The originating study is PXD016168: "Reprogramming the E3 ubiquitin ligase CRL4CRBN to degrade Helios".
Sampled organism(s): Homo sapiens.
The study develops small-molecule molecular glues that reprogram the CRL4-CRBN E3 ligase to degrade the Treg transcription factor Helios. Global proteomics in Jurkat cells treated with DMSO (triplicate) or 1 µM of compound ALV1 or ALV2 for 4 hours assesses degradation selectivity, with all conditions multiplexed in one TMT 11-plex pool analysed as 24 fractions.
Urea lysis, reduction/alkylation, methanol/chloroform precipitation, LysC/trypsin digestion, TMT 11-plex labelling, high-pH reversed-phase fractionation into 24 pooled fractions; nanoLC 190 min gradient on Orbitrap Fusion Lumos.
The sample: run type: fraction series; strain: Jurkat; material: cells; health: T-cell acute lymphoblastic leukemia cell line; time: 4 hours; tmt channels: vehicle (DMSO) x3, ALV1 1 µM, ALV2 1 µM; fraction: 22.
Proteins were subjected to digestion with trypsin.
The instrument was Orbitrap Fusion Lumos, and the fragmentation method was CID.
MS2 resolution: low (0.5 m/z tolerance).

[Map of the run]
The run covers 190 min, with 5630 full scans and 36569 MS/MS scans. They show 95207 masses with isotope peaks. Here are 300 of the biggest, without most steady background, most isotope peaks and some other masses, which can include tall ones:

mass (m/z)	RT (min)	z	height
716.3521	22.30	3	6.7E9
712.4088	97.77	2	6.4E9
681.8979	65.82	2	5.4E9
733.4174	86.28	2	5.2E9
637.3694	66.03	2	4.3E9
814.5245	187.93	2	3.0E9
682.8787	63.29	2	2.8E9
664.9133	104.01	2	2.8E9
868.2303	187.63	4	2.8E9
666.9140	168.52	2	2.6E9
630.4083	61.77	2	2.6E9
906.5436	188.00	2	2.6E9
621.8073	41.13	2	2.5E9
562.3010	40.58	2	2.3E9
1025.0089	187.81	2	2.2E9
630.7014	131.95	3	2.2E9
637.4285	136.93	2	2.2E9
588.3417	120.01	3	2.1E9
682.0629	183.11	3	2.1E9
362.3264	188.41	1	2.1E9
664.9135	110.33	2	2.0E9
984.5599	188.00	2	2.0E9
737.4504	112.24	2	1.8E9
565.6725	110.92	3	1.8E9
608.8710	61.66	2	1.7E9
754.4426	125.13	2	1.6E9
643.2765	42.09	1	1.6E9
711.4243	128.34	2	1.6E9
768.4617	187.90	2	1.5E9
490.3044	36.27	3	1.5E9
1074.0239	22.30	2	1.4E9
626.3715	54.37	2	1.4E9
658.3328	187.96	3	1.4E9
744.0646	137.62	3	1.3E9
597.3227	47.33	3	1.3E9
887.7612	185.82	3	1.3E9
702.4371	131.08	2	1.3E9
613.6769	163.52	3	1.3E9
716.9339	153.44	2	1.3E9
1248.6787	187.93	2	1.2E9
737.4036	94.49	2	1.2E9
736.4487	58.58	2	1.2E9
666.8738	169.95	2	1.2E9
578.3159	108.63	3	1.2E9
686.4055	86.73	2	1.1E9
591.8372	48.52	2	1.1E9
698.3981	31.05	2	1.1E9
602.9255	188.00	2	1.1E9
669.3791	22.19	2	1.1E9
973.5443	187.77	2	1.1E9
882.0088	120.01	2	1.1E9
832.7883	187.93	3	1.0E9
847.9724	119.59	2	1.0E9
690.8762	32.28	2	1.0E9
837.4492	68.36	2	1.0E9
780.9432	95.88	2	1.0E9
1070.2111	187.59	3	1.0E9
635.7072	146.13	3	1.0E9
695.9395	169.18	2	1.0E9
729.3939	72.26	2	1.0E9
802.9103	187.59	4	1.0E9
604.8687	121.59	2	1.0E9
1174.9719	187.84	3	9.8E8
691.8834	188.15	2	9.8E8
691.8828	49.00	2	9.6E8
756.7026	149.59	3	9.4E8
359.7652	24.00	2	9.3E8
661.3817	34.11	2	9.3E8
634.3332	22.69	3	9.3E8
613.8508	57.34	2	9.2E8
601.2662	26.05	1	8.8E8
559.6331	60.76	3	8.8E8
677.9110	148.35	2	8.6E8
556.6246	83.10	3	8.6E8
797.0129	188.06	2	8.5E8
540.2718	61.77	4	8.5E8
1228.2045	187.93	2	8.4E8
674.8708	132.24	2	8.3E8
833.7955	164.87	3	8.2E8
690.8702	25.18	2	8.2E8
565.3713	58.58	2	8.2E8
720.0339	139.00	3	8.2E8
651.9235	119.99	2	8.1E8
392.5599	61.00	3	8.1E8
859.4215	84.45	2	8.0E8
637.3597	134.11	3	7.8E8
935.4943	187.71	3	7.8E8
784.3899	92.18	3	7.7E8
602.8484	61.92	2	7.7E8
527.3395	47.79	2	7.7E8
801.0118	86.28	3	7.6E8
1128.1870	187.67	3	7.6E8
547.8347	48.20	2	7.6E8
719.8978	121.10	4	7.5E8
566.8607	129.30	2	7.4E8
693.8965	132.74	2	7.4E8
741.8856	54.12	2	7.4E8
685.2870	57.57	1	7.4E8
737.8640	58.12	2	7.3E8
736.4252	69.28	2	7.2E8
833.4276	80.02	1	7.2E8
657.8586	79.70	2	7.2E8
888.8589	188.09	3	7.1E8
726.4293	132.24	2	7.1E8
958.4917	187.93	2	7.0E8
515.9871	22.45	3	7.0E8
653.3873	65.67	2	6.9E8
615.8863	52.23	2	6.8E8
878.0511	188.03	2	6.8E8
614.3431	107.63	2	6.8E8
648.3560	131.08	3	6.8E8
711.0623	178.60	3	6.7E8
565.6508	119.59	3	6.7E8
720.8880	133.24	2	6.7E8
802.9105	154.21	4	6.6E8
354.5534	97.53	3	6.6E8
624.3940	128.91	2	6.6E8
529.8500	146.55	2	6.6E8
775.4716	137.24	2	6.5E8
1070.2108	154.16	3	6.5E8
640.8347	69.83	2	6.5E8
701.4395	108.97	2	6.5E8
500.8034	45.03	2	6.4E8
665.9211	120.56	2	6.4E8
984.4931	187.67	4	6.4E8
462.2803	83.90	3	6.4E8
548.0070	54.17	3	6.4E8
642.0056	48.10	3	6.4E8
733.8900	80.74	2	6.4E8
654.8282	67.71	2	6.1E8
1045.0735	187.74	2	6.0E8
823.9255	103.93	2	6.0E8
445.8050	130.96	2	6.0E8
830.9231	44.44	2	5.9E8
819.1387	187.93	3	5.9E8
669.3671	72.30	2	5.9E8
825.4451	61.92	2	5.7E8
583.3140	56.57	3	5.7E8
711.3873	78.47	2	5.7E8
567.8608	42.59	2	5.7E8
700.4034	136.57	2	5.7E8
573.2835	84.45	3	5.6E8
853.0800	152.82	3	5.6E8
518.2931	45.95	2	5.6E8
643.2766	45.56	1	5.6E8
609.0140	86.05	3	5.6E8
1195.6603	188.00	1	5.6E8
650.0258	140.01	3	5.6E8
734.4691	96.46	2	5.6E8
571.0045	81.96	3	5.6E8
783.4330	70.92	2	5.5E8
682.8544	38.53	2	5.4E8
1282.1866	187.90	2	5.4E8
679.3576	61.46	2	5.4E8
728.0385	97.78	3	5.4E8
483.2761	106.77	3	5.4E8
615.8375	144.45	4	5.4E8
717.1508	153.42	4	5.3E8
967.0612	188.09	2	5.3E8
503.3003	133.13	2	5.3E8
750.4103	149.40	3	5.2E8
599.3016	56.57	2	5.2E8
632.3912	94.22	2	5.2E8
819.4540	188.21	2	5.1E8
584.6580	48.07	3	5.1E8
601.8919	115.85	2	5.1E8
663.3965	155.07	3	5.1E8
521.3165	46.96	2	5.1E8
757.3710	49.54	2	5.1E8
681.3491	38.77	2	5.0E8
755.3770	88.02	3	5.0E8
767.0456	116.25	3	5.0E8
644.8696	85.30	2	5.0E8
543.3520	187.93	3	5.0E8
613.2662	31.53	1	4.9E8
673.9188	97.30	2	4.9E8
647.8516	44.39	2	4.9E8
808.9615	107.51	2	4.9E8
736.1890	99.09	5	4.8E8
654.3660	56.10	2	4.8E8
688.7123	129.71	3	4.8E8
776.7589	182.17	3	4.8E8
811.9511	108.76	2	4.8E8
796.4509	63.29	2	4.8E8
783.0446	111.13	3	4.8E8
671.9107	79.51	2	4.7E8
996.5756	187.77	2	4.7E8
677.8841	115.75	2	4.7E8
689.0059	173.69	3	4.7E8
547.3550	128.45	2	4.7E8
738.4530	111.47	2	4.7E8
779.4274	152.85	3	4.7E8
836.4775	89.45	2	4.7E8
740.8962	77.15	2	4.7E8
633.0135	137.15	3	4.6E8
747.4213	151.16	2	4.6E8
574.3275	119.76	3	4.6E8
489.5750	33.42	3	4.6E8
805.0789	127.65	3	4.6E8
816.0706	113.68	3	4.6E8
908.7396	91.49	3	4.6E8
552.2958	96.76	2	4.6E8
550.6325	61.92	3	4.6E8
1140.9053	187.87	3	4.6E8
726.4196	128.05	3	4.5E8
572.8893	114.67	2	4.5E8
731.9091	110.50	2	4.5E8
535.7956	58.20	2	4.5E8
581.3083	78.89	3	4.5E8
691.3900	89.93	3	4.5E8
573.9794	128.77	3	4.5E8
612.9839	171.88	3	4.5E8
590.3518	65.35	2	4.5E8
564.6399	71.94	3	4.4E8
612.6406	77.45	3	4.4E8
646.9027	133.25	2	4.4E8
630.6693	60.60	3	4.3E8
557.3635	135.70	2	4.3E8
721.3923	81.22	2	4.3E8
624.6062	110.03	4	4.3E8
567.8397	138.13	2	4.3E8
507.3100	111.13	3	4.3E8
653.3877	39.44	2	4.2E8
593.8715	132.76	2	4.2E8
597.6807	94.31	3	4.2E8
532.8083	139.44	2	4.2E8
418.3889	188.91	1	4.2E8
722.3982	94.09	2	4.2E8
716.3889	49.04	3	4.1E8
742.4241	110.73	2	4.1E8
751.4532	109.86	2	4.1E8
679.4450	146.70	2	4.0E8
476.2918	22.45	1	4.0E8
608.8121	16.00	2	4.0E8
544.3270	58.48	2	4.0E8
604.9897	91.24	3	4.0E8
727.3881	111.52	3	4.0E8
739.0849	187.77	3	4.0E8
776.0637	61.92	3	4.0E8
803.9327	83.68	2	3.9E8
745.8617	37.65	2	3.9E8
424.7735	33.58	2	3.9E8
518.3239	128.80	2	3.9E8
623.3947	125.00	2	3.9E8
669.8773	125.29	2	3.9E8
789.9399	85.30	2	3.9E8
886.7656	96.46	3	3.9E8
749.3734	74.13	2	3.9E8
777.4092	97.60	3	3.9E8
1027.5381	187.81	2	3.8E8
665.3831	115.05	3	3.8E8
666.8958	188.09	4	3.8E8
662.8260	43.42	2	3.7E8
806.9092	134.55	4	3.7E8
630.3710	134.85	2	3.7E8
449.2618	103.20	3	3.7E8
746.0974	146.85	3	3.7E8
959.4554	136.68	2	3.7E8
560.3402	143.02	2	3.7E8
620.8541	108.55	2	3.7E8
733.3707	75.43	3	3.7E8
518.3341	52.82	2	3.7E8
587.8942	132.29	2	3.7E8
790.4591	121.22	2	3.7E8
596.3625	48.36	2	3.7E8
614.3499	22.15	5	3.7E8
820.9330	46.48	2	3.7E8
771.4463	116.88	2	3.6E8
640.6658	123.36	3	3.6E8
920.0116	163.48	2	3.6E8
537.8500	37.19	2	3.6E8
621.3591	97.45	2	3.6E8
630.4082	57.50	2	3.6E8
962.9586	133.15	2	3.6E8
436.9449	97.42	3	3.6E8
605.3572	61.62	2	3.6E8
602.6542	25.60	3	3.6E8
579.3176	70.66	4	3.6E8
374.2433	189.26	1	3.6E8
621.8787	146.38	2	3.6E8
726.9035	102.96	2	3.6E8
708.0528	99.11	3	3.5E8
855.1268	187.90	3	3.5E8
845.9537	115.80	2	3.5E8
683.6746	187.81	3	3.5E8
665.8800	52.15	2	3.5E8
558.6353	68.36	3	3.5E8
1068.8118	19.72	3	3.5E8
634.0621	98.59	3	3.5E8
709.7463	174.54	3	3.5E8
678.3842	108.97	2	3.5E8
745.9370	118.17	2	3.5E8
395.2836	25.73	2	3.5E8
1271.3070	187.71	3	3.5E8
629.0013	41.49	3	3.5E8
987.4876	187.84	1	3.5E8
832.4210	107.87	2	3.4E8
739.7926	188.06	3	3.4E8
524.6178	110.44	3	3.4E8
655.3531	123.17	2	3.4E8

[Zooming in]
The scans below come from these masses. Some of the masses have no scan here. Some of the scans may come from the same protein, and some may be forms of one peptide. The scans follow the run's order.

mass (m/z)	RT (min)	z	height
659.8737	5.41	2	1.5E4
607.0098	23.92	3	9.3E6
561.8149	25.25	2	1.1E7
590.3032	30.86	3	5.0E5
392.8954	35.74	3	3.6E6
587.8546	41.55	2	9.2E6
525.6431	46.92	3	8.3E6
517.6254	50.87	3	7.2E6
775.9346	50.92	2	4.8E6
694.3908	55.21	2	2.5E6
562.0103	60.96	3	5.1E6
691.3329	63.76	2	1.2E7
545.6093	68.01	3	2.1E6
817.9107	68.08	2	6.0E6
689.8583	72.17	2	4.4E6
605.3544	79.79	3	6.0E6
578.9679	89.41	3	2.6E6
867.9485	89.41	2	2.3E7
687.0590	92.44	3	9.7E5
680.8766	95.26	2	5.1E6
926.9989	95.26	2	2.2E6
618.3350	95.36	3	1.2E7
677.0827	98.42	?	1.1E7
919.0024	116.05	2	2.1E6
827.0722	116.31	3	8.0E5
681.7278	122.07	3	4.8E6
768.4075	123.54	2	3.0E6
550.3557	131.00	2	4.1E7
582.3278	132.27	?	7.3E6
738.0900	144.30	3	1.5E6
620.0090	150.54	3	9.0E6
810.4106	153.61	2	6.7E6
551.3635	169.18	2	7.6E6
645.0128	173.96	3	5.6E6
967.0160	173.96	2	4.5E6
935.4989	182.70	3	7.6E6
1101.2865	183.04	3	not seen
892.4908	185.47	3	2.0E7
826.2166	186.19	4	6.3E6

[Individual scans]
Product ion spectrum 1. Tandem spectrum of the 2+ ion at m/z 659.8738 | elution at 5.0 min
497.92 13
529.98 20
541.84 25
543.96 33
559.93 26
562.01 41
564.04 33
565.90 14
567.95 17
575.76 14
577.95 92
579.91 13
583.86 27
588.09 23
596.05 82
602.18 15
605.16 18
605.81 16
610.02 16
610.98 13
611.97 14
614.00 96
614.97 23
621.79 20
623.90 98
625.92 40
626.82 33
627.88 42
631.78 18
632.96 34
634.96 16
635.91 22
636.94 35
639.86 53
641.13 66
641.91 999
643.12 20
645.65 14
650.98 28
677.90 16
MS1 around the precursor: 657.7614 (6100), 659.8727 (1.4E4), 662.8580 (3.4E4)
Top candidate: no reliable match

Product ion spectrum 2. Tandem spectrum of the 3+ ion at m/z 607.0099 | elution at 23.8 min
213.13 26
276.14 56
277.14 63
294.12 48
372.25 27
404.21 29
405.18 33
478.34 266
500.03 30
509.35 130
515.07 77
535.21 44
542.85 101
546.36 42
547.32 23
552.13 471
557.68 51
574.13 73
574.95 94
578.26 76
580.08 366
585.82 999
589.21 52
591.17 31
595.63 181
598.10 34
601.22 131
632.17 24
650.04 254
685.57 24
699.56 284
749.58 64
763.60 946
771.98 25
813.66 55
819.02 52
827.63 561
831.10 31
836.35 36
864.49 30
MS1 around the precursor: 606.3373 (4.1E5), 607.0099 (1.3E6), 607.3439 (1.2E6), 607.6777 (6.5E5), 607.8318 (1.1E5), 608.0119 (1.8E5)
Top candidate: (+229.16)-RK(+229.16)PDTIEVQQM(+15.99) 99%
Fragment ions: b6++ at 585.82, b9++ at 763.60, b10++ at 827.63, b10+++ at 552.13, b8++ at 699.56, b4++ at 478.34, b7++ at 650.04, prec-H2O+++ at 601.22, b9+++ at 509.35, y2-NH3 at 277.14, y2-H2O at 276.14, y2 at 294.12, y3-NH3 at 405.18, y7 at 864.49, y3-H2O at 404.21, b2++ at 372.25

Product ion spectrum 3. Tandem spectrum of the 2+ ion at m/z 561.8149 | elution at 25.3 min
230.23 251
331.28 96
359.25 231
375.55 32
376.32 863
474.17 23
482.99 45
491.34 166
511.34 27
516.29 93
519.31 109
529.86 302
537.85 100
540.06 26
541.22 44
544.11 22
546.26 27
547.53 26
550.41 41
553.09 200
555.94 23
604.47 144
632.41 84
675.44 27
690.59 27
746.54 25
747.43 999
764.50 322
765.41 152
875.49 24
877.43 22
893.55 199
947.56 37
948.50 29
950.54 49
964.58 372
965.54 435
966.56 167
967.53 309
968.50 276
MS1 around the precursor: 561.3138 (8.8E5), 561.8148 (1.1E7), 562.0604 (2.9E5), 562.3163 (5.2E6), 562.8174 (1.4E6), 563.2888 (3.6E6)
Top candidate: (+229.16)-AFRSGEAR 80%
Fragment ions: prec-H2O++ at 553.09, b3 at 604.47, y5 at 519.31, y6 at 675.44, b6 at 877.43

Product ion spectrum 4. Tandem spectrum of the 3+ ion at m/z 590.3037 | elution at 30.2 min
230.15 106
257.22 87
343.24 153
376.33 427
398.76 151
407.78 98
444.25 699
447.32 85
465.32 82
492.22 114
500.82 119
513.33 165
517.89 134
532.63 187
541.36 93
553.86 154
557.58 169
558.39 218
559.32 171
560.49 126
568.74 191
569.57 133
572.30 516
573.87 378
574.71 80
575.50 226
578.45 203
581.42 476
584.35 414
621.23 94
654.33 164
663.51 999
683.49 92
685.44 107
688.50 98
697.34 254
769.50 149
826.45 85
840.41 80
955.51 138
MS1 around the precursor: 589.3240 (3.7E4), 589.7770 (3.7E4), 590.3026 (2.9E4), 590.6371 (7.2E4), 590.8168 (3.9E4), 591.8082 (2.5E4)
Top candidate: (+229.16)-VDPPMGEEGN(+0.98)HK(+229.16) 95%
Fragment ions: y10++ at 663.51, b2 at 444.25, y1 at 376.33, prec-H2O+++ at 584.35, b11++ at 697.34, y2 at 513.33, y4++ at 343.24, b5 at 769.50, b7 at 955.51, y7++ at 500.82, y4 at 685.44, b11-H2O++ at 688.50, y5++ at 407.78, b3 at 541.36, y2++ at 257.22, b6 at 826.45

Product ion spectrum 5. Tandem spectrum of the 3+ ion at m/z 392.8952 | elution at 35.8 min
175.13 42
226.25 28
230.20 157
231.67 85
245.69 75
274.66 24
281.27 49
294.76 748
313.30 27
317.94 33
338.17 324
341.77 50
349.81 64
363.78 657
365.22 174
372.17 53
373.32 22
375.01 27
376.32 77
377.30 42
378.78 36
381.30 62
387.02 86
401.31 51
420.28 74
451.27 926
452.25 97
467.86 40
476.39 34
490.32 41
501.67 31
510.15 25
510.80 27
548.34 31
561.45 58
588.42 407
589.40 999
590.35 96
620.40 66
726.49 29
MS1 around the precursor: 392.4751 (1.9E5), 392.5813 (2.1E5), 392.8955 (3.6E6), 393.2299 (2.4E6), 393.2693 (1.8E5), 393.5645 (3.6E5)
Top candidate: (+229.16)-YPVHIYR 99%
Fragment ions: b3 at 589.40, y3 at 451.27, y4++ at 294.76, b4++ at 363.78, y4 at 588.42, y2 at 338.17, a1 at 365.22, y5+++ at 230.20, y3 M+1 at 452.25, b3 M+1 at 590.35, prec-H2O+++ at 387.02, b5++ at 420.28, a3 at 561.45, y1 at 175.13, b2 at 490.32, b4 at 726.49

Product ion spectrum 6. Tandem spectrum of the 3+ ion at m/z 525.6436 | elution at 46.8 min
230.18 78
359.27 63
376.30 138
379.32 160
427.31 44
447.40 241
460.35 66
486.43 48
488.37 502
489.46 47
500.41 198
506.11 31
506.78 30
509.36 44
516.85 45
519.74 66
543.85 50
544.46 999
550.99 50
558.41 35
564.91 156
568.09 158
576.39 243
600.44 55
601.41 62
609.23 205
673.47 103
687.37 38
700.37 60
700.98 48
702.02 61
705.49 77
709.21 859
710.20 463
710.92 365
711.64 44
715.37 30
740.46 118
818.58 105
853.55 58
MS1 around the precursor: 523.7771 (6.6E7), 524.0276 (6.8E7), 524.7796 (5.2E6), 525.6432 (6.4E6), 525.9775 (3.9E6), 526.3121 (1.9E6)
Top candidate: (+229.16)-EELRLEEAK(+229.16) 99%
Fragment ions: y7++ at 544.46, b2 at 488.37, y3 at 576.39, y2 at 447.40, y8++ at 609.23, b6++ at 500.41, b4++ at 379.32, b7++ at 564.91, y1 at 376.30, b4-NH3 at 740.46, y5 at 818.58, y4 at 705.49, a2 at 460.35, b3 at 601.41, b5-NH3 at 853.55, b2 M+1 at 489.46, y3-H2O at 558.41

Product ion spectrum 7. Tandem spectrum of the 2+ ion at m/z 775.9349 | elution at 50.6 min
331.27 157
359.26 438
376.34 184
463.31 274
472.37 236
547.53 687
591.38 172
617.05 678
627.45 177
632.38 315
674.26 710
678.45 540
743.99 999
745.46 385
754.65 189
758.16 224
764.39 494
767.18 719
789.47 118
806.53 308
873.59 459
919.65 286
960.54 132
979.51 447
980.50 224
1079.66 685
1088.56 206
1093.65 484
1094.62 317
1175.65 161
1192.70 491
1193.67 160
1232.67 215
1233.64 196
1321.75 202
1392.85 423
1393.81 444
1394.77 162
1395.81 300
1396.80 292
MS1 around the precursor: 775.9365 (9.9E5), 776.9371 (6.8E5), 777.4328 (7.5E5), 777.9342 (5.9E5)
Top candidate: (+229.16)-EIC(+57.02)LQSQSK(+229.16) 99%
Fragment ions: prec-H2O++ at 767.18, y7 at 1079.66, y4 at 678.45, y8 at 1192.70, b5 at 873.59, b1 at 359.26, b4 at 745.46, b3 at 632.38, y5 at 806.53, y6 at 919.65, y2 at 463.31, b2 at 472.37, b7 at 1088.56, y1 at 376.34, y3 at 591.38, b8 at 1175.65, y8 M+1 at 1193.67, a1 at 331.27, b6 at 960.54, y5-NH3 at 789.47

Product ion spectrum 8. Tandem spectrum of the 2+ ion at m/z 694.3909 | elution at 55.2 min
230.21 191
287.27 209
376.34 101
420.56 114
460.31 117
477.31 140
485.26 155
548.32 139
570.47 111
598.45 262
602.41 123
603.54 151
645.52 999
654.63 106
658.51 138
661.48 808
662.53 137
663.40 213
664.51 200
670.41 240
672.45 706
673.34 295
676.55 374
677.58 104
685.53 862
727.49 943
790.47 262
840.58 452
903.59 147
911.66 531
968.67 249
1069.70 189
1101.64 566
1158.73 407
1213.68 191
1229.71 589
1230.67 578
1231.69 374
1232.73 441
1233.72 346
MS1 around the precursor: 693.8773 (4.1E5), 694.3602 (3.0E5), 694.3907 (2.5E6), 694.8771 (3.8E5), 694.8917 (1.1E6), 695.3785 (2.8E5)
Top candidate: (+229.16)-GPTLELAGTGSR 99%
Fragment ions: b5 at 727.49, prec-H2O++ at 685.53, y7 at 661.48, y11 at 1101.64, b7 at 911.66, b6 at 840.58, b4 at 598.45, y8 at 790.47, b8 at 968.67, b1 at 287.27, b11 at 1213.68, b9 at 1069.70, b3 at 485.26, y9 at 903.59, y5 at 477.31, y6 at 548.32, y7 M+1 at 662.53, y5-NH3 at 460.31, a4 at 570.47

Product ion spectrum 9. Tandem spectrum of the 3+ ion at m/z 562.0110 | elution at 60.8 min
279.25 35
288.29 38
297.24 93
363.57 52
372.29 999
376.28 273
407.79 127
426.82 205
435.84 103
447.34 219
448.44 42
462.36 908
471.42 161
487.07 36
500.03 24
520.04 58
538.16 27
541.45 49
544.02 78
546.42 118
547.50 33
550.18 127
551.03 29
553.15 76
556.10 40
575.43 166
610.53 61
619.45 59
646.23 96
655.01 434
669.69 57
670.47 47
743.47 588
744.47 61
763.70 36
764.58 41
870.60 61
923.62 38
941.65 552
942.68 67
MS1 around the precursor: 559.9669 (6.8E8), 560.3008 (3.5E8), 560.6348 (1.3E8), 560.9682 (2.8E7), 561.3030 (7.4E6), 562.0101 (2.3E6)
Top candidate: (+229.16)-LLQQGTAPAQAK(+229.16) 99%
Fragment ions: y5++ at 372.29, b7-H2O++ at 462.36, y5 at 743.47, b7 at 941.65, b11++ at 655.01, y1 at 376.28, y2 at 447.34, b6-H2O++ at 426.82, y3 at 575.43, b7++ at 471.42, y6++ at 407.79, b9-H2O++ at 546.42, b6++ at 435.84, b7 M+1 at 942.68, y5 M+1 at 744.47, b10-H2O++ at 610.53, b6 at 870.60, b10++ at 619.45, b8++ at 520.04, y2 M+1 at 448.44, b7-H2O at 923.62, y3++ at 288.29

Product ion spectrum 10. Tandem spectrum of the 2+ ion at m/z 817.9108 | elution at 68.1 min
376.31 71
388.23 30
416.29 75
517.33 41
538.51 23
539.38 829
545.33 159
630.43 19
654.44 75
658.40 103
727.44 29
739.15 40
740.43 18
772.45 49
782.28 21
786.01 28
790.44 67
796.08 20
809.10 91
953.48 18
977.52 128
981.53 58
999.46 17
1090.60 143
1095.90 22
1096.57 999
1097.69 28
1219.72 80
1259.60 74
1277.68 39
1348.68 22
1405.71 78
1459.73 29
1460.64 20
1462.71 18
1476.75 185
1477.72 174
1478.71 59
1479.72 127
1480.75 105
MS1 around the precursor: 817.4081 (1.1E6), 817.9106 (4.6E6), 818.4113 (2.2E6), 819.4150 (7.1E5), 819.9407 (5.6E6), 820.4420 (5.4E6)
Top candidate: (+229.16)-GEELC(+57.02)YDYK(+229.16) 99%
Fragment ions: b7 at 1096.57, y2 at 539.38, b3 at 545.33, y6 at 1090.60, y5 at 977.52, b4 at 658.40, prec-H2O++ at 809.10, y7 at 1219.72, b2 at 416.29, y3 at 654.44, b8 at 1259.60, y1 at 376.31, a5 at 790.44, b6 at 981.53, a3 at 517.33, a2 at 388.23, b7 M+1 at 1097.69, y8 at 1348.68

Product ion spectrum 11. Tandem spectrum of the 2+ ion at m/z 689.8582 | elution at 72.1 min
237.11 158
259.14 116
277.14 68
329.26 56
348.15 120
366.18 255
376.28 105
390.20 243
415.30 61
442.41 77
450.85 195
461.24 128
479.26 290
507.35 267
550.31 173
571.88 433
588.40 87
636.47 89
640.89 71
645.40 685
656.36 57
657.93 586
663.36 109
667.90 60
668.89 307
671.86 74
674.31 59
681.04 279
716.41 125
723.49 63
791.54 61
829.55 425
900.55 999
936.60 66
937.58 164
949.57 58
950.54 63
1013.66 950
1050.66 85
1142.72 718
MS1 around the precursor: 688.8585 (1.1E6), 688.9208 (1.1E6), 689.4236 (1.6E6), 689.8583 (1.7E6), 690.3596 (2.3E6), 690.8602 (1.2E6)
Top candidate: (+229.16)-TQEQLALEM(+15.99)A 99%
Fragment ions: b6 at 900.55, b7 at 1013.66, b8 at 1142.72, b5 at 829.55, y4 at 479.26, prec-H2O++ at 681.04, y3 at 366.18, y5 at 550.31, y2 at 237.11, y4-H2O at 461.24, b4 at 716.41, y3-H2O at 348.15, y6 at 663.36, b3 at 588.40, b2-NH3 at 442.41, y7 at 791.54

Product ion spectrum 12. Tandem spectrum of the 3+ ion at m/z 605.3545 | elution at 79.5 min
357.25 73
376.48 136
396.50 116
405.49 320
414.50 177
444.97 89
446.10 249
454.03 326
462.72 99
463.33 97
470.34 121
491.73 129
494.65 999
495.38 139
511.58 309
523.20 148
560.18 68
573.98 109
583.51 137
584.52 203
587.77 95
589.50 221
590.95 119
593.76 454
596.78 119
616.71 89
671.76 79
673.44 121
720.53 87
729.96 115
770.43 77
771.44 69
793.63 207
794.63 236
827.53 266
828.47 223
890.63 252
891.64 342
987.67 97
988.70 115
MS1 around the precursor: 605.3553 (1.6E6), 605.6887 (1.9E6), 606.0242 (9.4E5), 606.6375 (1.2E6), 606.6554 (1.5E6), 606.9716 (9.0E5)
Top candidate: (+229.16)-QHSSTGPPPLLLAPR(+14.02) 85%
Fragment ions: y9++ at 494.65, b7-H2O++ at 454.03, b8++ at 511.58, b6 at 827.53, y8 at 890.63, y8++ at 446.10, y7 at 793.63, b6++ at 414.50, y10++ at 523.20, b2 at 495.38, y5 at 583.51, y4 at 470.34, b7++ at 462.72, y9 at 987.67, b10++ or y12++ at 616.71, b5 at 770.43, y3 at 357.25, b9++ at 560.18

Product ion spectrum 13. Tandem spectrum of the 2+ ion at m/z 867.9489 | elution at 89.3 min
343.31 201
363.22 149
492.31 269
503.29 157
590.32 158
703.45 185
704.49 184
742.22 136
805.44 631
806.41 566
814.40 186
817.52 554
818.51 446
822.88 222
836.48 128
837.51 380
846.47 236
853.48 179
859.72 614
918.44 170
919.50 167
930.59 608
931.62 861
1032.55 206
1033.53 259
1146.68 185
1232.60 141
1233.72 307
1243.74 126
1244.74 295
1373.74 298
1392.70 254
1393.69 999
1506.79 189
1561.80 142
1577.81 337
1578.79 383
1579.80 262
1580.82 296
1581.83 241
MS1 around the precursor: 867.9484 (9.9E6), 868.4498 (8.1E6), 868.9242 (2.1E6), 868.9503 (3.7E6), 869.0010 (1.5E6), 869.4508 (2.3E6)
Top candidate: (+229.16)-IC(+57.02)SLNLPSEESTR 99%
Fragment ions: y7 at 805.44, b6 at 930.59, b5 at 817.52, y4 at 492.31, y12 at 1392.70, y9 at 1032.55, b1 at 343.31, b4 at 703.45, y8 at 918.44, b3 at 590.32, b2 at 503.29, y3 at 363.22, y11 at 1232.60, b9 at 1243.74

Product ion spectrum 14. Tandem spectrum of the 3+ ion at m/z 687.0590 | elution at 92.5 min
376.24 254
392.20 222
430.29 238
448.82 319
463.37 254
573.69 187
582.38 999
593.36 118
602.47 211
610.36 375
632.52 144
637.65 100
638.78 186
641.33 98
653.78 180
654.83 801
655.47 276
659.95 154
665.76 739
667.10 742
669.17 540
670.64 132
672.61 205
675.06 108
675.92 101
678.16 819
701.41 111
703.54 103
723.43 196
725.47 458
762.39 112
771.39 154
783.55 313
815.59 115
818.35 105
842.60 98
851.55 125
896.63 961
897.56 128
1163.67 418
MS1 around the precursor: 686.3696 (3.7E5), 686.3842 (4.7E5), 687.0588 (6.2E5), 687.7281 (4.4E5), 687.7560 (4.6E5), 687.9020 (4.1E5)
Top candidate: (+229.16)-SLPQQLPSQQLM(+15.99)SK(+229.16) 99%
Fragment ions: y8++ at 582.38, b6 at 896.63, b10++ at 669.17, b11++ at 725.47, y8 at 1163.67, y3 at 610.36, b6++ at 448.82, b5 at 783.55, b4 at 655.47, y2 at 463.37, y1 at 376.24, b2 at 430.29, y4 at 723.43, y9++ at 638.78, b10-H2O++ at 659.95, b6 M+1 at 897.56, y5 at 851.55, y3-NH3 at 593.36, y12++ at 815.59, b13++ at 842.60

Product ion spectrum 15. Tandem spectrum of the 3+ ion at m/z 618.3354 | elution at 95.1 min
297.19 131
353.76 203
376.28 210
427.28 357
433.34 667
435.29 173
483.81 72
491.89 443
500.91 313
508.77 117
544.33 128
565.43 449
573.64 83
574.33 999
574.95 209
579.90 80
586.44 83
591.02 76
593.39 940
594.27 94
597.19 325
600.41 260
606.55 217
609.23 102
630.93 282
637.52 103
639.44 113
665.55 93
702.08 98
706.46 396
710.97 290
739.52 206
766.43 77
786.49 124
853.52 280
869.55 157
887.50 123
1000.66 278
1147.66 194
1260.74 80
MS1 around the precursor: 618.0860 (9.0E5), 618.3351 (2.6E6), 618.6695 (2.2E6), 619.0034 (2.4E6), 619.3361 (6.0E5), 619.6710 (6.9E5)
Top candidate: (+229.16)-IEEGQTLM(+15.99)IC(+57.02)GK(+229.16) 99%
Fragment ions: b8++ at 574.33, y3 at 593.39, y2 at 433.34, b8-H2O++ at 565.43, b7-H2O++ at 491.89, y4 at 706.46, y5++ at 427.28, b7++ at 500.91, b10++ at 710.97, b9++ at 630.93, y5 at 853.52, b7 at 1000.66, y1 at 376.28, b11++ at 739.52, y4++ at 353.76, b8 at 1147.66, b6-H2O++ at 435.29, b6-H2O at 869.55, y3++ at 297.19, b5 at 786.49, b6 at 887.50, b10-H2O++ at 702.08, y3 M+1 at 594.27, b9 at 1260.74, y6++ at 483.81

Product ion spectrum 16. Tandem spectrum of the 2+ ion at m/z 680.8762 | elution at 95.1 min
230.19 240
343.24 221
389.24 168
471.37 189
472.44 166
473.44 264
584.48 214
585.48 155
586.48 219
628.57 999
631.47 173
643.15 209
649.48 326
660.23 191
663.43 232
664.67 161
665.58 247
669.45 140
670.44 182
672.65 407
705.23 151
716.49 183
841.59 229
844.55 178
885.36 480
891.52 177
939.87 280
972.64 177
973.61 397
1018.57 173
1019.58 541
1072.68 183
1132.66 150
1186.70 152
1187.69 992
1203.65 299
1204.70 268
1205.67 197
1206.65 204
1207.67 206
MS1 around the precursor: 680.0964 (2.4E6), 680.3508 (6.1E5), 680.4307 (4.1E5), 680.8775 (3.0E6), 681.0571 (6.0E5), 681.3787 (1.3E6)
Top candidate: (+229.16)-IQLMQEVDR 98%
Fragment ions: b1 at 343.24, b3 at 584.48, b2 at 471.37, b6 at 972.64, y8 at 1018.57, y3 at 389.24, b8 at 1186.70

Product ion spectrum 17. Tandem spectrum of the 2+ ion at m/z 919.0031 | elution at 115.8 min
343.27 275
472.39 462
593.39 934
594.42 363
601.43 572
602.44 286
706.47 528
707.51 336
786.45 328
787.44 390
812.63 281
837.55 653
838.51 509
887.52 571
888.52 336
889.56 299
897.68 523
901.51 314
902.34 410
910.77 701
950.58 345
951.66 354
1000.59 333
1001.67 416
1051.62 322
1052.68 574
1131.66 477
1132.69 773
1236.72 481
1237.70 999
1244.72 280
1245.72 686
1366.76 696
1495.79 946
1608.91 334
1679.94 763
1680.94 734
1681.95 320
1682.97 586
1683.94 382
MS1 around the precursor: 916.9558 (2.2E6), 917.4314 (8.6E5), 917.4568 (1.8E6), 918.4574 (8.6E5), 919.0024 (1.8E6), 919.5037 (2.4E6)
Compared with scan 15, the neutral mass is about 15.99 Da lighter. Shared peaks include that scan's b5, b6, b7, y3 and y4. Moved by the same mass: scan 15's b8 to 1131.66, b9 to 1244.72, y5 to 837.55.
Top candidate: (+229.16)-IEEGQTLMIC(+57.02)GK(+229.16) 99%
Fragment ions: y3 at 593.39, y5 at 837.55, b3 at 601.43, b6 at 887.52, y4 at 706.47, y9 at 1236.72, b8 at 1131.66, b2 at 472.39, y3 M+1 at 594.42, y6 at 950.58, b6 M+1 at 888.52, b7 at 1000.59, b5 at 786.45, y7 at 1051.62, b3 M+1 at 602.44, b9 at 1244.72, b1 at 343.27

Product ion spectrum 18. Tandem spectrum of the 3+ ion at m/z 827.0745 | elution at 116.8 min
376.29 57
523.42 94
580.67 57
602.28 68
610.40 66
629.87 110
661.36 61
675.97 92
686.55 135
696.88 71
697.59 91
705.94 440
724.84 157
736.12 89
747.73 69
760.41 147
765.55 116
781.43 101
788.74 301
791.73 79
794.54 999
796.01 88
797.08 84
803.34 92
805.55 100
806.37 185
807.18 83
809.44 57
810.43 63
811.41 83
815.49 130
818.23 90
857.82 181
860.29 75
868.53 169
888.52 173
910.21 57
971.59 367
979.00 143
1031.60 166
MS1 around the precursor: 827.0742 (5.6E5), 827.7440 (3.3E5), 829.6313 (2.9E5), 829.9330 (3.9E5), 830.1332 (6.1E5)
Top candidate: (+229.16)-ASC(+57.02)LVQT(+79.97)PPGQYSGNSFK(+229.16) 95%
Fragment ions: prec-H3PO4+++ at 794.54, y11++ at 705.94, b7-H3PO4 at 971.59, b12++ at 806.37, b6 at 888.52, y6 at 868.53, y7 at 1031.60, b11++ at 724.84, b5 at 760.41, b16++ at 979.00, y5 at 781.43, y2 at 523.42, b11-H3PO4++ at 675.97, y11-H2O++ at 696.88, y12-H3PO4++ at 747.73, y3 at 610.40, b4 at 661.36, y14++ at 910.21, y1 at 376.29

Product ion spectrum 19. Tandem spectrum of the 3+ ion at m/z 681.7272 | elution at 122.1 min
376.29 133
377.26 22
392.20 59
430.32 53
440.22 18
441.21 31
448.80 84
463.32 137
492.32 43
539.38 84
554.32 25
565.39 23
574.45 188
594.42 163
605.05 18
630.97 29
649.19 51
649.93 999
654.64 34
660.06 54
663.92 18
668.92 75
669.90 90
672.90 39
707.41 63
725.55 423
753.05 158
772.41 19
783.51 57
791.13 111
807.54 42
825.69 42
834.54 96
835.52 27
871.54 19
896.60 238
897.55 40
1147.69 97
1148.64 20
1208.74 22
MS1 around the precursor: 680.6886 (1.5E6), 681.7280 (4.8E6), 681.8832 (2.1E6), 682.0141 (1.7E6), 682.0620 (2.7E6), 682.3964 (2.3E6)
Relative to scan 14, the neutral mass is about 16.00 Da lighter. The peaks in common include that scan's b2, b5, b6, b6++, b10++, b11++, y1 and y2. Shifted by that mass, divided by the ion's charge: that scan's b13++ to 834.54, y3 to 594.42, y4 to 707.41, y8 to 1147.69, y8++ to 574.45.
Top candidate: (+229.16)-SLPQQLPSQQLMSK(+229.16) 99%
Fragment ions: b11++ at 725.55, b6 at 896.60, y8++ at 574.45, y3 at 594.42, y2 at 463.32, y1 at 376.29, b12++ at 791.13, y8 at 1147.69, b13++ at 834.54, b6++ at 448.80, b10++ at 668.92, y4 at 707.41, b5 at 783.51, b10-H2O++ at 660.06, b2 at 430.32, y12++ at 807.54, b13-H2O++ at 825.69, b6 M+1 at 897.55, y9++ at 630.97, y8-H2O++ at 565.39, y1 M+1 at 377.26, b9 at 1208.74, y8 M+1 at 1148.64

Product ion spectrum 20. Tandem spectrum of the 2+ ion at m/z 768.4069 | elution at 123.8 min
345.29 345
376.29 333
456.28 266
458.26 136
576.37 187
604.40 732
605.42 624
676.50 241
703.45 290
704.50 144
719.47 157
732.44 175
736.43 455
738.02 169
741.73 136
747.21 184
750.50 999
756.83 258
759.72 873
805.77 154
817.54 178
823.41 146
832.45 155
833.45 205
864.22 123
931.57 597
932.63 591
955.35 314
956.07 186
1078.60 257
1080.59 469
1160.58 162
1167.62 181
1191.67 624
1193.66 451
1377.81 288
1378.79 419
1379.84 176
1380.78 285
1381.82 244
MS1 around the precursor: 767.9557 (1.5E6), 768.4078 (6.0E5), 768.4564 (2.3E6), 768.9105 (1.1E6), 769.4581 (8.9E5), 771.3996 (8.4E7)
Top candidate: (+229.16)-DLFAFQESPPR 99%
Fragment ions: prec-H2O++ at 759.72, y10 at 1191.67, y8 at 931.57, b7 at 1080.59, b1 at 345.29, y4 at 456.28, y9 at 1078.60, b4 at 676.50, b8 at 1167.62, b5 at 823.41, b2 at 458.26

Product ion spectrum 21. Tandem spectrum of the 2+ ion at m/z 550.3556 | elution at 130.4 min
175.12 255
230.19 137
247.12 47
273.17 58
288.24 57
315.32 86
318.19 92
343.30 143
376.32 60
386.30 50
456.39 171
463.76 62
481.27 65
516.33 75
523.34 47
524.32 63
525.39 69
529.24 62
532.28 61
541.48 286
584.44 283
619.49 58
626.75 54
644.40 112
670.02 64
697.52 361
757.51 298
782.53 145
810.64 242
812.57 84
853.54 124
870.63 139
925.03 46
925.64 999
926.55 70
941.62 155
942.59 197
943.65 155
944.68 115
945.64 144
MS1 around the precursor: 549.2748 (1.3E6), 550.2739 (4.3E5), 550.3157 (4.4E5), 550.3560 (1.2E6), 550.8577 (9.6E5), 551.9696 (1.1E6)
Top candidate: (+229.16)-LLQIIDR 99%
Fragment ions: b6 at 925.64, b4 at 697.52, y6 at 757.51, prec-H2O++ at 541.48, b3 at 584.44, y1 at 175.12, b5 at 810.64, b2 at 456.39, b1 at 343.30, y5 at 644.40, a1 at 315.32, y4 at 516.33, b6 M+1 at 926.55, y2-NH3 at 273.17, y3-NH3 at 386.30

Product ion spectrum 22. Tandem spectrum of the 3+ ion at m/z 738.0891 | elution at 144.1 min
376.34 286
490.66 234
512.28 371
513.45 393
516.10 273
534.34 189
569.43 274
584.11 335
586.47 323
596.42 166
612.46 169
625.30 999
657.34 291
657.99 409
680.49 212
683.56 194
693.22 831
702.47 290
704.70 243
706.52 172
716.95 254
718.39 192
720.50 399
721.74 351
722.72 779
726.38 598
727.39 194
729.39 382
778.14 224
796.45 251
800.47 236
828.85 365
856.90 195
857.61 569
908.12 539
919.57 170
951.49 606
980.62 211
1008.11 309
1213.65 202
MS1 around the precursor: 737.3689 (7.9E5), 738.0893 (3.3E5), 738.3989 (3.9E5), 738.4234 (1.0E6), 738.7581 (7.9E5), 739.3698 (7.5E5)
Top candidate: TPLSTGGTLAFVSPSLAVHK(+229.16) 99%
Fragment ions: y11++ at 693.22, y17++ at 951.49, y2 at 513.45, y14++ at 828.85, y9++ at 584.11, y10++ at 657.34, y1 at 376.34, y5 at 796.45, y19+++ at 704.70, y13++ or a9 at 800.47, y7 at 980.62, y15++ at 856.90, y4 at 683.56, y3 at 612.46, b7-H2O at 596.42

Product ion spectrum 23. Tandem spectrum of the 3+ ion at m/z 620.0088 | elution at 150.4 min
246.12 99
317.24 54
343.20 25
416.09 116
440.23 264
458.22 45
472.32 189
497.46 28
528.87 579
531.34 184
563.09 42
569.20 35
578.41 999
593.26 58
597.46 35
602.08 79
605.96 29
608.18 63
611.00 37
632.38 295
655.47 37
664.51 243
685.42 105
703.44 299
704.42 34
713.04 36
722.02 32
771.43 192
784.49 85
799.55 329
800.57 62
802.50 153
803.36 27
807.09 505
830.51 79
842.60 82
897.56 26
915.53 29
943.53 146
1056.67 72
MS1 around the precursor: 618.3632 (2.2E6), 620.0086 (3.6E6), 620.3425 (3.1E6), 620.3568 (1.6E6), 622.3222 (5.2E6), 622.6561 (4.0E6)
Top candidate: (+229.16)-DEQIDILVATDVAAR 99%
Fragment ions: b8++ at 578.41, b7++ at 528.87, b13++ at 807.09, y7 at 703.44, y6 at 632.38, b10++ at 664.51, b12++ at 771.43, b6++ at 472.32, y5 at 531.34, y8 at 802.50, b6 at 943.53, y7-H2O at 685.42, y2 at 246.12, y8-H2O at 784.49, b14++ at 842.60, b5 at 830.51, b7 at 1056.67, y9++ at 458.22, b10-H2O++ at 655.47, b11-H2O++ at 713.04, y7 M+1 at 704.42, b11++ at 722.02, y9 at 915.53, y8 M+1 at 803.36, y9-H2O at 897.56, y7-H2O++ at 343.20

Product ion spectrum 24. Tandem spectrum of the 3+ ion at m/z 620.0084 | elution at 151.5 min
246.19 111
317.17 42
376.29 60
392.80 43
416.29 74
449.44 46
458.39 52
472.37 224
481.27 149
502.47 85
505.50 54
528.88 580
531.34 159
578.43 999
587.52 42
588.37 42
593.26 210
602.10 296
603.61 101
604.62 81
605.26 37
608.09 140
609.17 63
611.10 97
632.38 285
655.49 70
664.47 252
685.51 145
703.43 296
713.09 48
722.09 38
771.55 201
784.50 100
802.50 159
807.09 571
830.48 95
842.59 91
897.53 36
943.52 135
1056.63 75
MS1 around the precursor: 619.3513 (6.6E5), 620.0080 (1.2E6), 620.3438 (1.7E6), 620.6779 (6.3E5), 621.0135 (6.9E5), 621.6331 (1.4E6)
Same precursor as scan 23. The peaks in common include that scan's b13++, b14++, y2, y5, y6, y7, y8 and y9++.
Top candidate: (+229.16)-DEQIDILVATDVAAR 99%
Fragment ions: b8++ at 578.43, b7++ at 528.88, b13++ at 807.09, y7 at 703.43, y6 at 632.38, b10++ at 664.47, b6++ at 472.37, b12++ at 771.55, y5 at 531.34, y8 at 802.50, b6 at 943.52, y2 at 246.19, y8-H2O at 784.50, b5 at 830.48, b14++ at 842.59, b7 at 1056.63, y4 at 416.29, b10-H2O++ at 655.49, y9++ at 458.39, b11-H2O++ at 713.09, y9-H2O++ at 449.44, y8-H2O++ at 392.80, b11++ at 722.09, y9-H2O at 897.53

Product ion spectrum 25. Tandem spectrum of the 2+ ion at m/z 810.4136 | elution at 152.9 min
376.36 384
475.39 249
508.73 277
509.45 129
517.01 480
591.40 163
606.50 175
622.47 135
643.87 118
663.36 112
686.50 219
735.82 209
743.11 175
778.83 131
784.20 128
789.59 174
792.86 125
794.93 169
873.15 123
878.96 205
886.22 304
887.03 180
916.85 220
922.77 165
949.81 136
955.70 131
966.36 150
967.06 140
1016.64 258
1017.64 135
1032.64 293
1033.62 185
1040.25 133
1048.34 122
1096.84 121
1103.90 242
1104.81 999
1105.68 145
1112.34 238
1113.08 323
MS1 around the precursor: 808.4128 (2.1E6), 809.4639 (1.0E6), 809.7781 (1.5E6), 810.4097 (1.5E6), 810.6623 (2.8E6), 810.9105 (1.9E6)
Top candidate: unassigned

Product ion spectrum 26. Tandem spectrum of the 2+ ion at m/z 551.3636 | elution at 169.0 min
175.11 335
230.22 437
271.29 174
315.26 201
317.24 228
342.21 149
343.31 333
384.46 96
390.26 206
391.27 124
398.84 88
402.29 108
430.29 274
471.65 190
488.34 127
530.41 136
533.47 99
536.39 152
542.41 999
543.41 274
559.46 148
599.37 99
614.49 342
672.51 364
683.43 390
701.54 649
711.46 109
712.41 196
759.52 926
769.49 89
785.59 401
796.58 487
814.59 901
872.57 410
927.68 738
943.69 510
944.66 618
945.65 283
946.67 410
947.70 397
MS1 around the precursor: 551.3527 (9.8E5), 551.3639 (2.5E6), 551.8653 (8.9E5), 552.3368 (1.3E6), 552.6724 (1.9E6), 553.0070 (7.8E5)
Top candidate: (+229.16)-SILASLLR 99%
Fragment ions: prec-H2O++ at 542.41, b6 at 814.59, b7 at 927.68, b5 at 701.54, b6-H2O at 796.58, y7 at 785.59, y6 at 672.51, b4 at 614.49, y1 at 175.11, b2 at 430.29, b3 at 543.41, b1 at 317.24, y2-NH3 or y5-H2O++ at 271.29, y5 at 559.46, y4 at 488.34, a2 at 402.29, y7-H2O++ or y3-NH3 at 384.46

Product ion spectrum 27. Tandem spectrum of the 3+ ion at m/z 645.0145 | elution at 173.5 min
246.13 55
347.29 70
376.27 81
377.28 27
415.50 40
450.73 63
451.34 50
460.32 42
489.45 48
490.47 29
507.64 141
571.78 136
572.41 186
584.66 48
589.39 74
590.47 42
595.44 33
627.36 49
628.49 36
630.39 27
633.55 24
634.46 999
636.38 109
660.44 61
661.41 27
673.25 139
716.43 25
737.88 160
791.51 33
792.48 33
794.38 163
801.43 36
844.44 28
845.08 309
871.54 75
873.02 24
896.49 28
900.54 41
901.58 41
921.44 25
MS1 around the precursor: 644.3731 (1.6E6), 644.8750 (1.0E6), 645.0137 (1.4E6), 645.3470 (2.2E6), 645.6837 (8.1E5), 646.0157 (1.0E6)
Relative to scan 11, this peptide measures about 554.32 Da heavier. Shared peaks include that scan's b4 and b6. Moved by the same mass: that scan's y2 to 791.51 (y7 here).
Top candidate: (+229.16)-TQEQLALEMAELTAR 99%
Fragment ions: b12++ at 794.38, b7++ at 507.64, b10++ or y12++ at 673.25, b8++ at 571.78, y5 at 589.39, y3 at 347.29, y6 at 660.44, y2 at 246.13, y4 at 460.32, b6 at 900.54, y7 at 791.51, b13++ at 844.44, y6 M+1 at 661.41, b4 at 716.43

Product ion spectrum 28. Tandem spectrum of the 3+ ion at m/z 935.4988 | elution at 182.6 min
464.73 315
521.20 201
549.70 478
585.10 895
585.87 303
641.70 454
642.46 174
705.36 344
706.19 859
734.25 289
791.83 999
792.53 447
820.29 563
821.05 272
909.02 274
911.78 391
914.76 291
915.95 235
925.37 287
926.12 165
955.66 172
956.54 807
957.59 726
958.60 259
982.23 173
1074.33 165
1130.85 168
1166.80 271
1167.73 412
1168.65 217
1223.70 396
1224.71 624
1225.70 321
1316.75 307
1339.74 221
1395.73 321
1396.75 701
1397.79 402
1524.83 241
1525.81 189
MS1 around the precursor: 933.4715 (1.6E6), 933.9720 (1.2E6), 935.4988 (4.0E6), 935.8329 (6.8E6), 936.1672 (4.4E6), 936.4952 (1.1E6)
Top candidate: (+229.16)-AATHGLM(+15.99)LGALQGDGPLPAELEELR 90%
Fragment ions: b14++ at 791.83, b10++ at 585.10, y8 at 956.54, b15++ at 820.29, b9++ at 549.70, b11++ at 641.70, y11 at 1223.70, b12++ at 705.36, y13 at 1395.73, b7++ at 464.73, b13++ at 734.25, b17++ at 925.37, y10 or y22++ at 1166.80, b8++ at 521.20

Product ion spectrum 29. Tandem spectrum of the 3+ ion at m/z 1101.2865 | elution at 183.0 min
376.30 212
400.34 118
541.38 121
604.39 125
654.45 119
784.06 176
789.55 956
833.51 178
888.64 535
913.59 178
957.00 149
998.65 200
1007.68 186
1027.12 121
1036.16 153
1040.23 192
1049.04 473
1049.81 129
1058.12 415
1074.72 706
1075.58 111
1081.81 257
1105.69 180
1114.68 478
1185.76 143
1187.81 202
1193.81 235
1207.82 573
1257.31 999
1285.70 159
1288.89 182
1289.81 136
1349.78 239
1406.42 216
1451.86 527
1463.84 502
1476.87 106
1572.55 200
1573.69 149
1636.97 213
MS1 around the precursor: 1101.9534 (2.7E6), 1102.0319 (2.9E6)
Top candidate: (+229.16)-GLPQVK(+229.16)PETASVC(+57.02)STTLWVGQLDK(+229.16) 99%
Fragment ions: b19++ at 1257.31, y5 at 789.55, y7 at 1074.72, b18++ at 1207.82, y6 at 888.64, y22++ at 1451.86, b23++ at 1463.84, b17++ at 1114.68, b16++ at 1058.12, b6 at 1081.81, b21++ at 1349.78, b22++ at 1406.42, y12 at 1636.97, y1 at 376.30, y8 at 1187.81, b15++ at 1007.68, y9 at 1288.89, b17-H2O++ at 1105.69, b13++ at 913.59, b12++ at 833.51, b11++ at 784.06, b20++ at 1285.70, b14++ at 957.00, y3 at 604.39, b6++ at 541.38, b8++ at 654.45, b2 at 400.34, y7 M+1 at 1075.58, y11 at 1476.87

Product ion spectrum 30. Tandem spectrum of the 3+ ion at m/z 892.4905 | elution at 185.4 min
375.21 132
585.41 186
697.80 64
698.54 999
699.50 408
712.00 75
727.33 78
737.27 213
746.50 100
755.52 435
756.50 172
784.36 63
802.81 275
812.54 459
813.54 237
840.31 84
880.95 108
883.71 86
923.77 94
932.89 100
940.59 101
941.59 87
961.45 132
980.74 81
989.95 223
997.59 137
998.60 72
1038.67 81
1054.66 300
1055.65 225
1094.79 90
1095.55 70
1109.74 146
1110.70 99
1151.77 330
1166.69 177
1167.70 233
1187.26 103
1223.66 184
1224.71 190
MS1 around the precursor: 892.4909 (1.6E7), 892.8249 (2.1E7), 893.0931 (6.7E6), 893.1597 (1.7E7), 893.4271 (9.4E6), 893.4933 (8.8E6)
Top candidate: (+229.16)-ELLLPQDAGGPTSLGGGAGGPLLAER 99%
Fragment ions: b4 or y6 at 698.54, y8 at 812.54, y7 at 755.52, y12 at 1054.66, y8 M+1 at 813.54, y13 at 1167.70, y12 M+1 at 1055.65, y22++ or b20++ at 989.95, b3 at 585.41, b10 at 1223.66, b9 at 1166.69, y7 M+1 at 756.50, b8 at 1109.74, y11 at 997.59, b19++ at 961.45, y3 at 375.21, y10 at 940.59, b18++ at 932.89, b8 M+1 at 1110.70, b6 or b18-H2O++ at 923.77, b22++ at 1094.79, y9 at 883.71, b15++ at 840.31, b7 at 1038.67, b20-H2O++ or y22-H2O++ at 980.74, y16++ at 727.33, y11 M+1 at 998.60, y18++ at 784.36

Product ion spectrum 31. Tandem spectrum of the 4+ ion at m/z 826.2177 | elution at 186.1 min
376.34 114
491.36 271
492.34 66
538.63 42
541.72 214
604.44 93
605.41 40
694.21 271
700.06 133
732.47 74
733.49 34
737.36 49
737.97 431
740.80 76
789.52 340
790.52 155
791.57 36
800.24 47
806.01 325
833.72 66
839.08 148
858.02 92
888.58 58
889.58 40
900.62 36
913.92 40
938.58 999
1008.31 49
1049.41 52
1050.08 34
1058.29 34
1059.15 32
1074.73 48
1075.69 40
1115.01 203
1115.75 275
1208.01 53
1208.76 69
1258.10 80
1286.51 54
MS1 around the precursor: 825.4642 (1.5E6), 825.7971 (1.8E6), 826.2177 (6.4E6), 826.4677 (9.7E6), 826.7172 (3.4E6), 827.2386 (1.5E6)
The same neutral mass as scan 29, in a different charge state, but 3 min later. Shared peaks include that scan's b12++, b16++, b17++, y1, y3, y5, y6 and y7.
Top candidate: (+229.16)-GLPQVK(+229.16)PETASVC(+57.02)STTLWVGQLDK(+229.16) 99%
Fragment ions: y15-H2O++ at 938.58, y5 at 789.52, y2 at 491.36, b6++ at 541.72, b17++ at 1115.01, y5 M+1 at 790.52, y1 at 376.34, y3 at 604.44, y4 at 732.47, b12++ at 833.72, y2 M+1 at 492.34, y6 at 888.58, y7 at 1074.73, y3 M+1 at 605.41, y6 M+1 at 889.58, y7 M+1 at 1075.69, y4 M+1 at 733.49, b16++ at 1058.29

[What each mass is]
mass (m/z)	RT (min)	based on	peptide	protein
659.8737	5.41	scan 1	unknown	-
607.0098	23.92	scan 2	(+229.16)-RK(+229.16)PDTIEVQQM(+15.99)	MSN (or a close relative)
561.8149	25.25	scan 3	(+229.16)-AFRSGEAR (uncertain)	GATAD2A, if the peptide is right
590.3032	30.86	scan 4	(+229.16)-VDPPMGEEGN(+0.98)HK(+229.16)	LARP1
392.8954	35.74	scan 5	(+229.16)-YPVHIYR	RAD54B
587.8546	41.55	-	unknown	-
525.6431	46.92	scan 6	(+229.16)-EELRLEEAK(+229.16)	GATAD2A
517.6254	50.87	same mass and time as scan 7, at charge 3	(+229.16)-EIC(+57.02)LQSQSK(+229.16)	ANLN
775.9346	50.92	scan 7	(+229.16)-EIC(+57.02)LQSQSK(+229.16)	ANLN
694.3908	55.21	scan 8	(+229.16)-GPTLELAGTGSR	ASXL2
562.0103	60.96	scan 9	(+229.16)-LLQQGTAPAQAK(+229.16)	GATAD2A
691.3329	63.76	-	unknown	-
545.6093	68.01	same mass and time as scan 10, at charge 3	(+229.16)-GEELC(+57.02)YDYK(+229.16)	KMT2C
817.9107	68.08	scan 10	(+229.16)-GEELC(+57.02)YDYK(+229.16)	KMT2C
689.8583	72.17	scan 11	(+229.16)-TQEQLALEM(+15.99)A	MSN
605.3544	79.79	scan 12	(+229.16)-QHSSTGPPPLLLAPR(+14.02)	GATAD2A
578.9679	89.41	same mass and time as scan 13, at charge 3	(+229.16)-IC(+57.02)SLNLPSEESTR	RAD54B
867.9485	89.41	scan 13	(+229.16)-IC(+57.02)SLNLPSEESTR	RAD54B
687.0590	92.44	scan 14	(+229.16)-SLPQQLPSQQLM(+15.99)SK(+229.16)	LARP1
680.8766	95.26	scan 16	(+229.16)-IQLMQEVDR	KMT2C
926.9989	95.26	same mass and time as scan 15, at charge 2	(+229.16)-IEEGQTLM(+15.99)IC(+57.02)GK(+229.16)	RAD54B
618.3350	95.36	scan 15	(+229.16)-IEEGQTLM(+15.99)IC(+57.02)GK(+229.16)	RAD54B
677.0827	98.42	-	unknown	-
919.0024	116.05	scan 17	(+229.16)-IEEGQTLMIC(+57.02)GK(+229.16)	RAD54B
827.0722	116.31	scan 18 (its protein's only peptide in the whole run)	(+229.16)-ASC(+57.02)LVQT(+79.97)PPGQYSGNSFK(+229.16)	CDC7 (rests on one peptide)
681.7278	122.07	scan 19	(+229.16)-SLPQQLPSQQLMSK(+229.16)	LARP1
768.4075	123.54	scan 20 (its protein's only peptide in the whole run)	(+229.16)-DLFAFQESPPR	NEK4 (rests on one peptide)
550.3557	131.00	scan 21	(+229.16)-LLQIIDR	CTNNBL1
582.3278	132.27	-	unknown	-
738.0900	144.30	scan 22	TPLSTGGTLAFVSPSLAVHK(+229.16)	GATAD2A
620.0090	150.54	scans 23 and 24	(+229.16)-DEQIDILVATDVAAR	DDX27
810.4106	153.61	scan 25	unknown	-
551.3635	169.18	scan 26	(+229.16)-SILASLLR	CTNNBL1
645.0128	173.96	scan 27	(+229.16)-TQEQLALEMAELTAR	MSN
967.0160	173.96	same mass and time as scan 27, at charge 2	(+229.16)-TQEQLALEMAELTAR	MSN
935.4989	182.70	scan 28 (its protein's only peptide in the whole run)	(+229.16)-AATHGLM(+15.99)LGALQGDGPLPAELEELR	RUSF1 (rests on one peptide)
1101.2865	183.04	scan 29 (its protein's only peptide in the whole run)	(+229.16)-GLPQVK(+229.16)PETASVC(+57.02)STTLWVGQLDK(+229.16)	SCAF4 (rests on one peptide)
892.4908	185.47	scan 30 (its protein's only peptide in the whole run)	(+229.16)-ELLLPQDAGGPTSLGGGAGGPLLAER	ZBTB10 (rests on one peptide)
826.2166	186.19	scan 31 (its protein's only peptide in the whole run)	(+229.16)-GLPQVK(+229.16)PETASVC(+57.02)STTLWVGQLDK(+229.16)	SCAF4 (rests on one peptide)

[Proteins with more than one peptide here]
- Scans 2, 11 and 27: 3 peptides of Moesin (MSN, P26038). These scans cover residues 295-305 and 413-427 of its 577 residues. 1 of the peptides could also come from a close relative.
- Scans 4, 14 and 19: 2 peptides of La-related protein 1 (LARP1, Q6PKG0). These scans cover residues 584-597 and 1026-1037 of its 1096 residues.
- Scans 5, 13, 15 and 17: 3 peptides of DNA repair and recombination protein RAD54B (RAD54B, Q9Y620). These scans cover residues 62-74, 178-189 and 761-767 of its 910 residues.
- Scans 6, 9, 12 and 22: 4 peptides of Transcriptional repressor p66-alpha (GATAD2A, Q86YP4). These scans cover residues 150-158, 259-273, 476-487 and 586-605 of its 633 residues. Scan 3 may belong here too.
- Scans 10 and 16: 2 peptides of Histone-lysine N-methyltransferase 2C (KMT2C, Q8NEZ4). These scans cover residues 3413-3421 and 4879-4887 of its 4911 residues.
- Scans 21 and 26: 2 peptides of Beta-catenin-like protein 1 (CTNNBL1, Q8WYA6). These scans cover residues 59-65 and 409-416 of its 563 residues.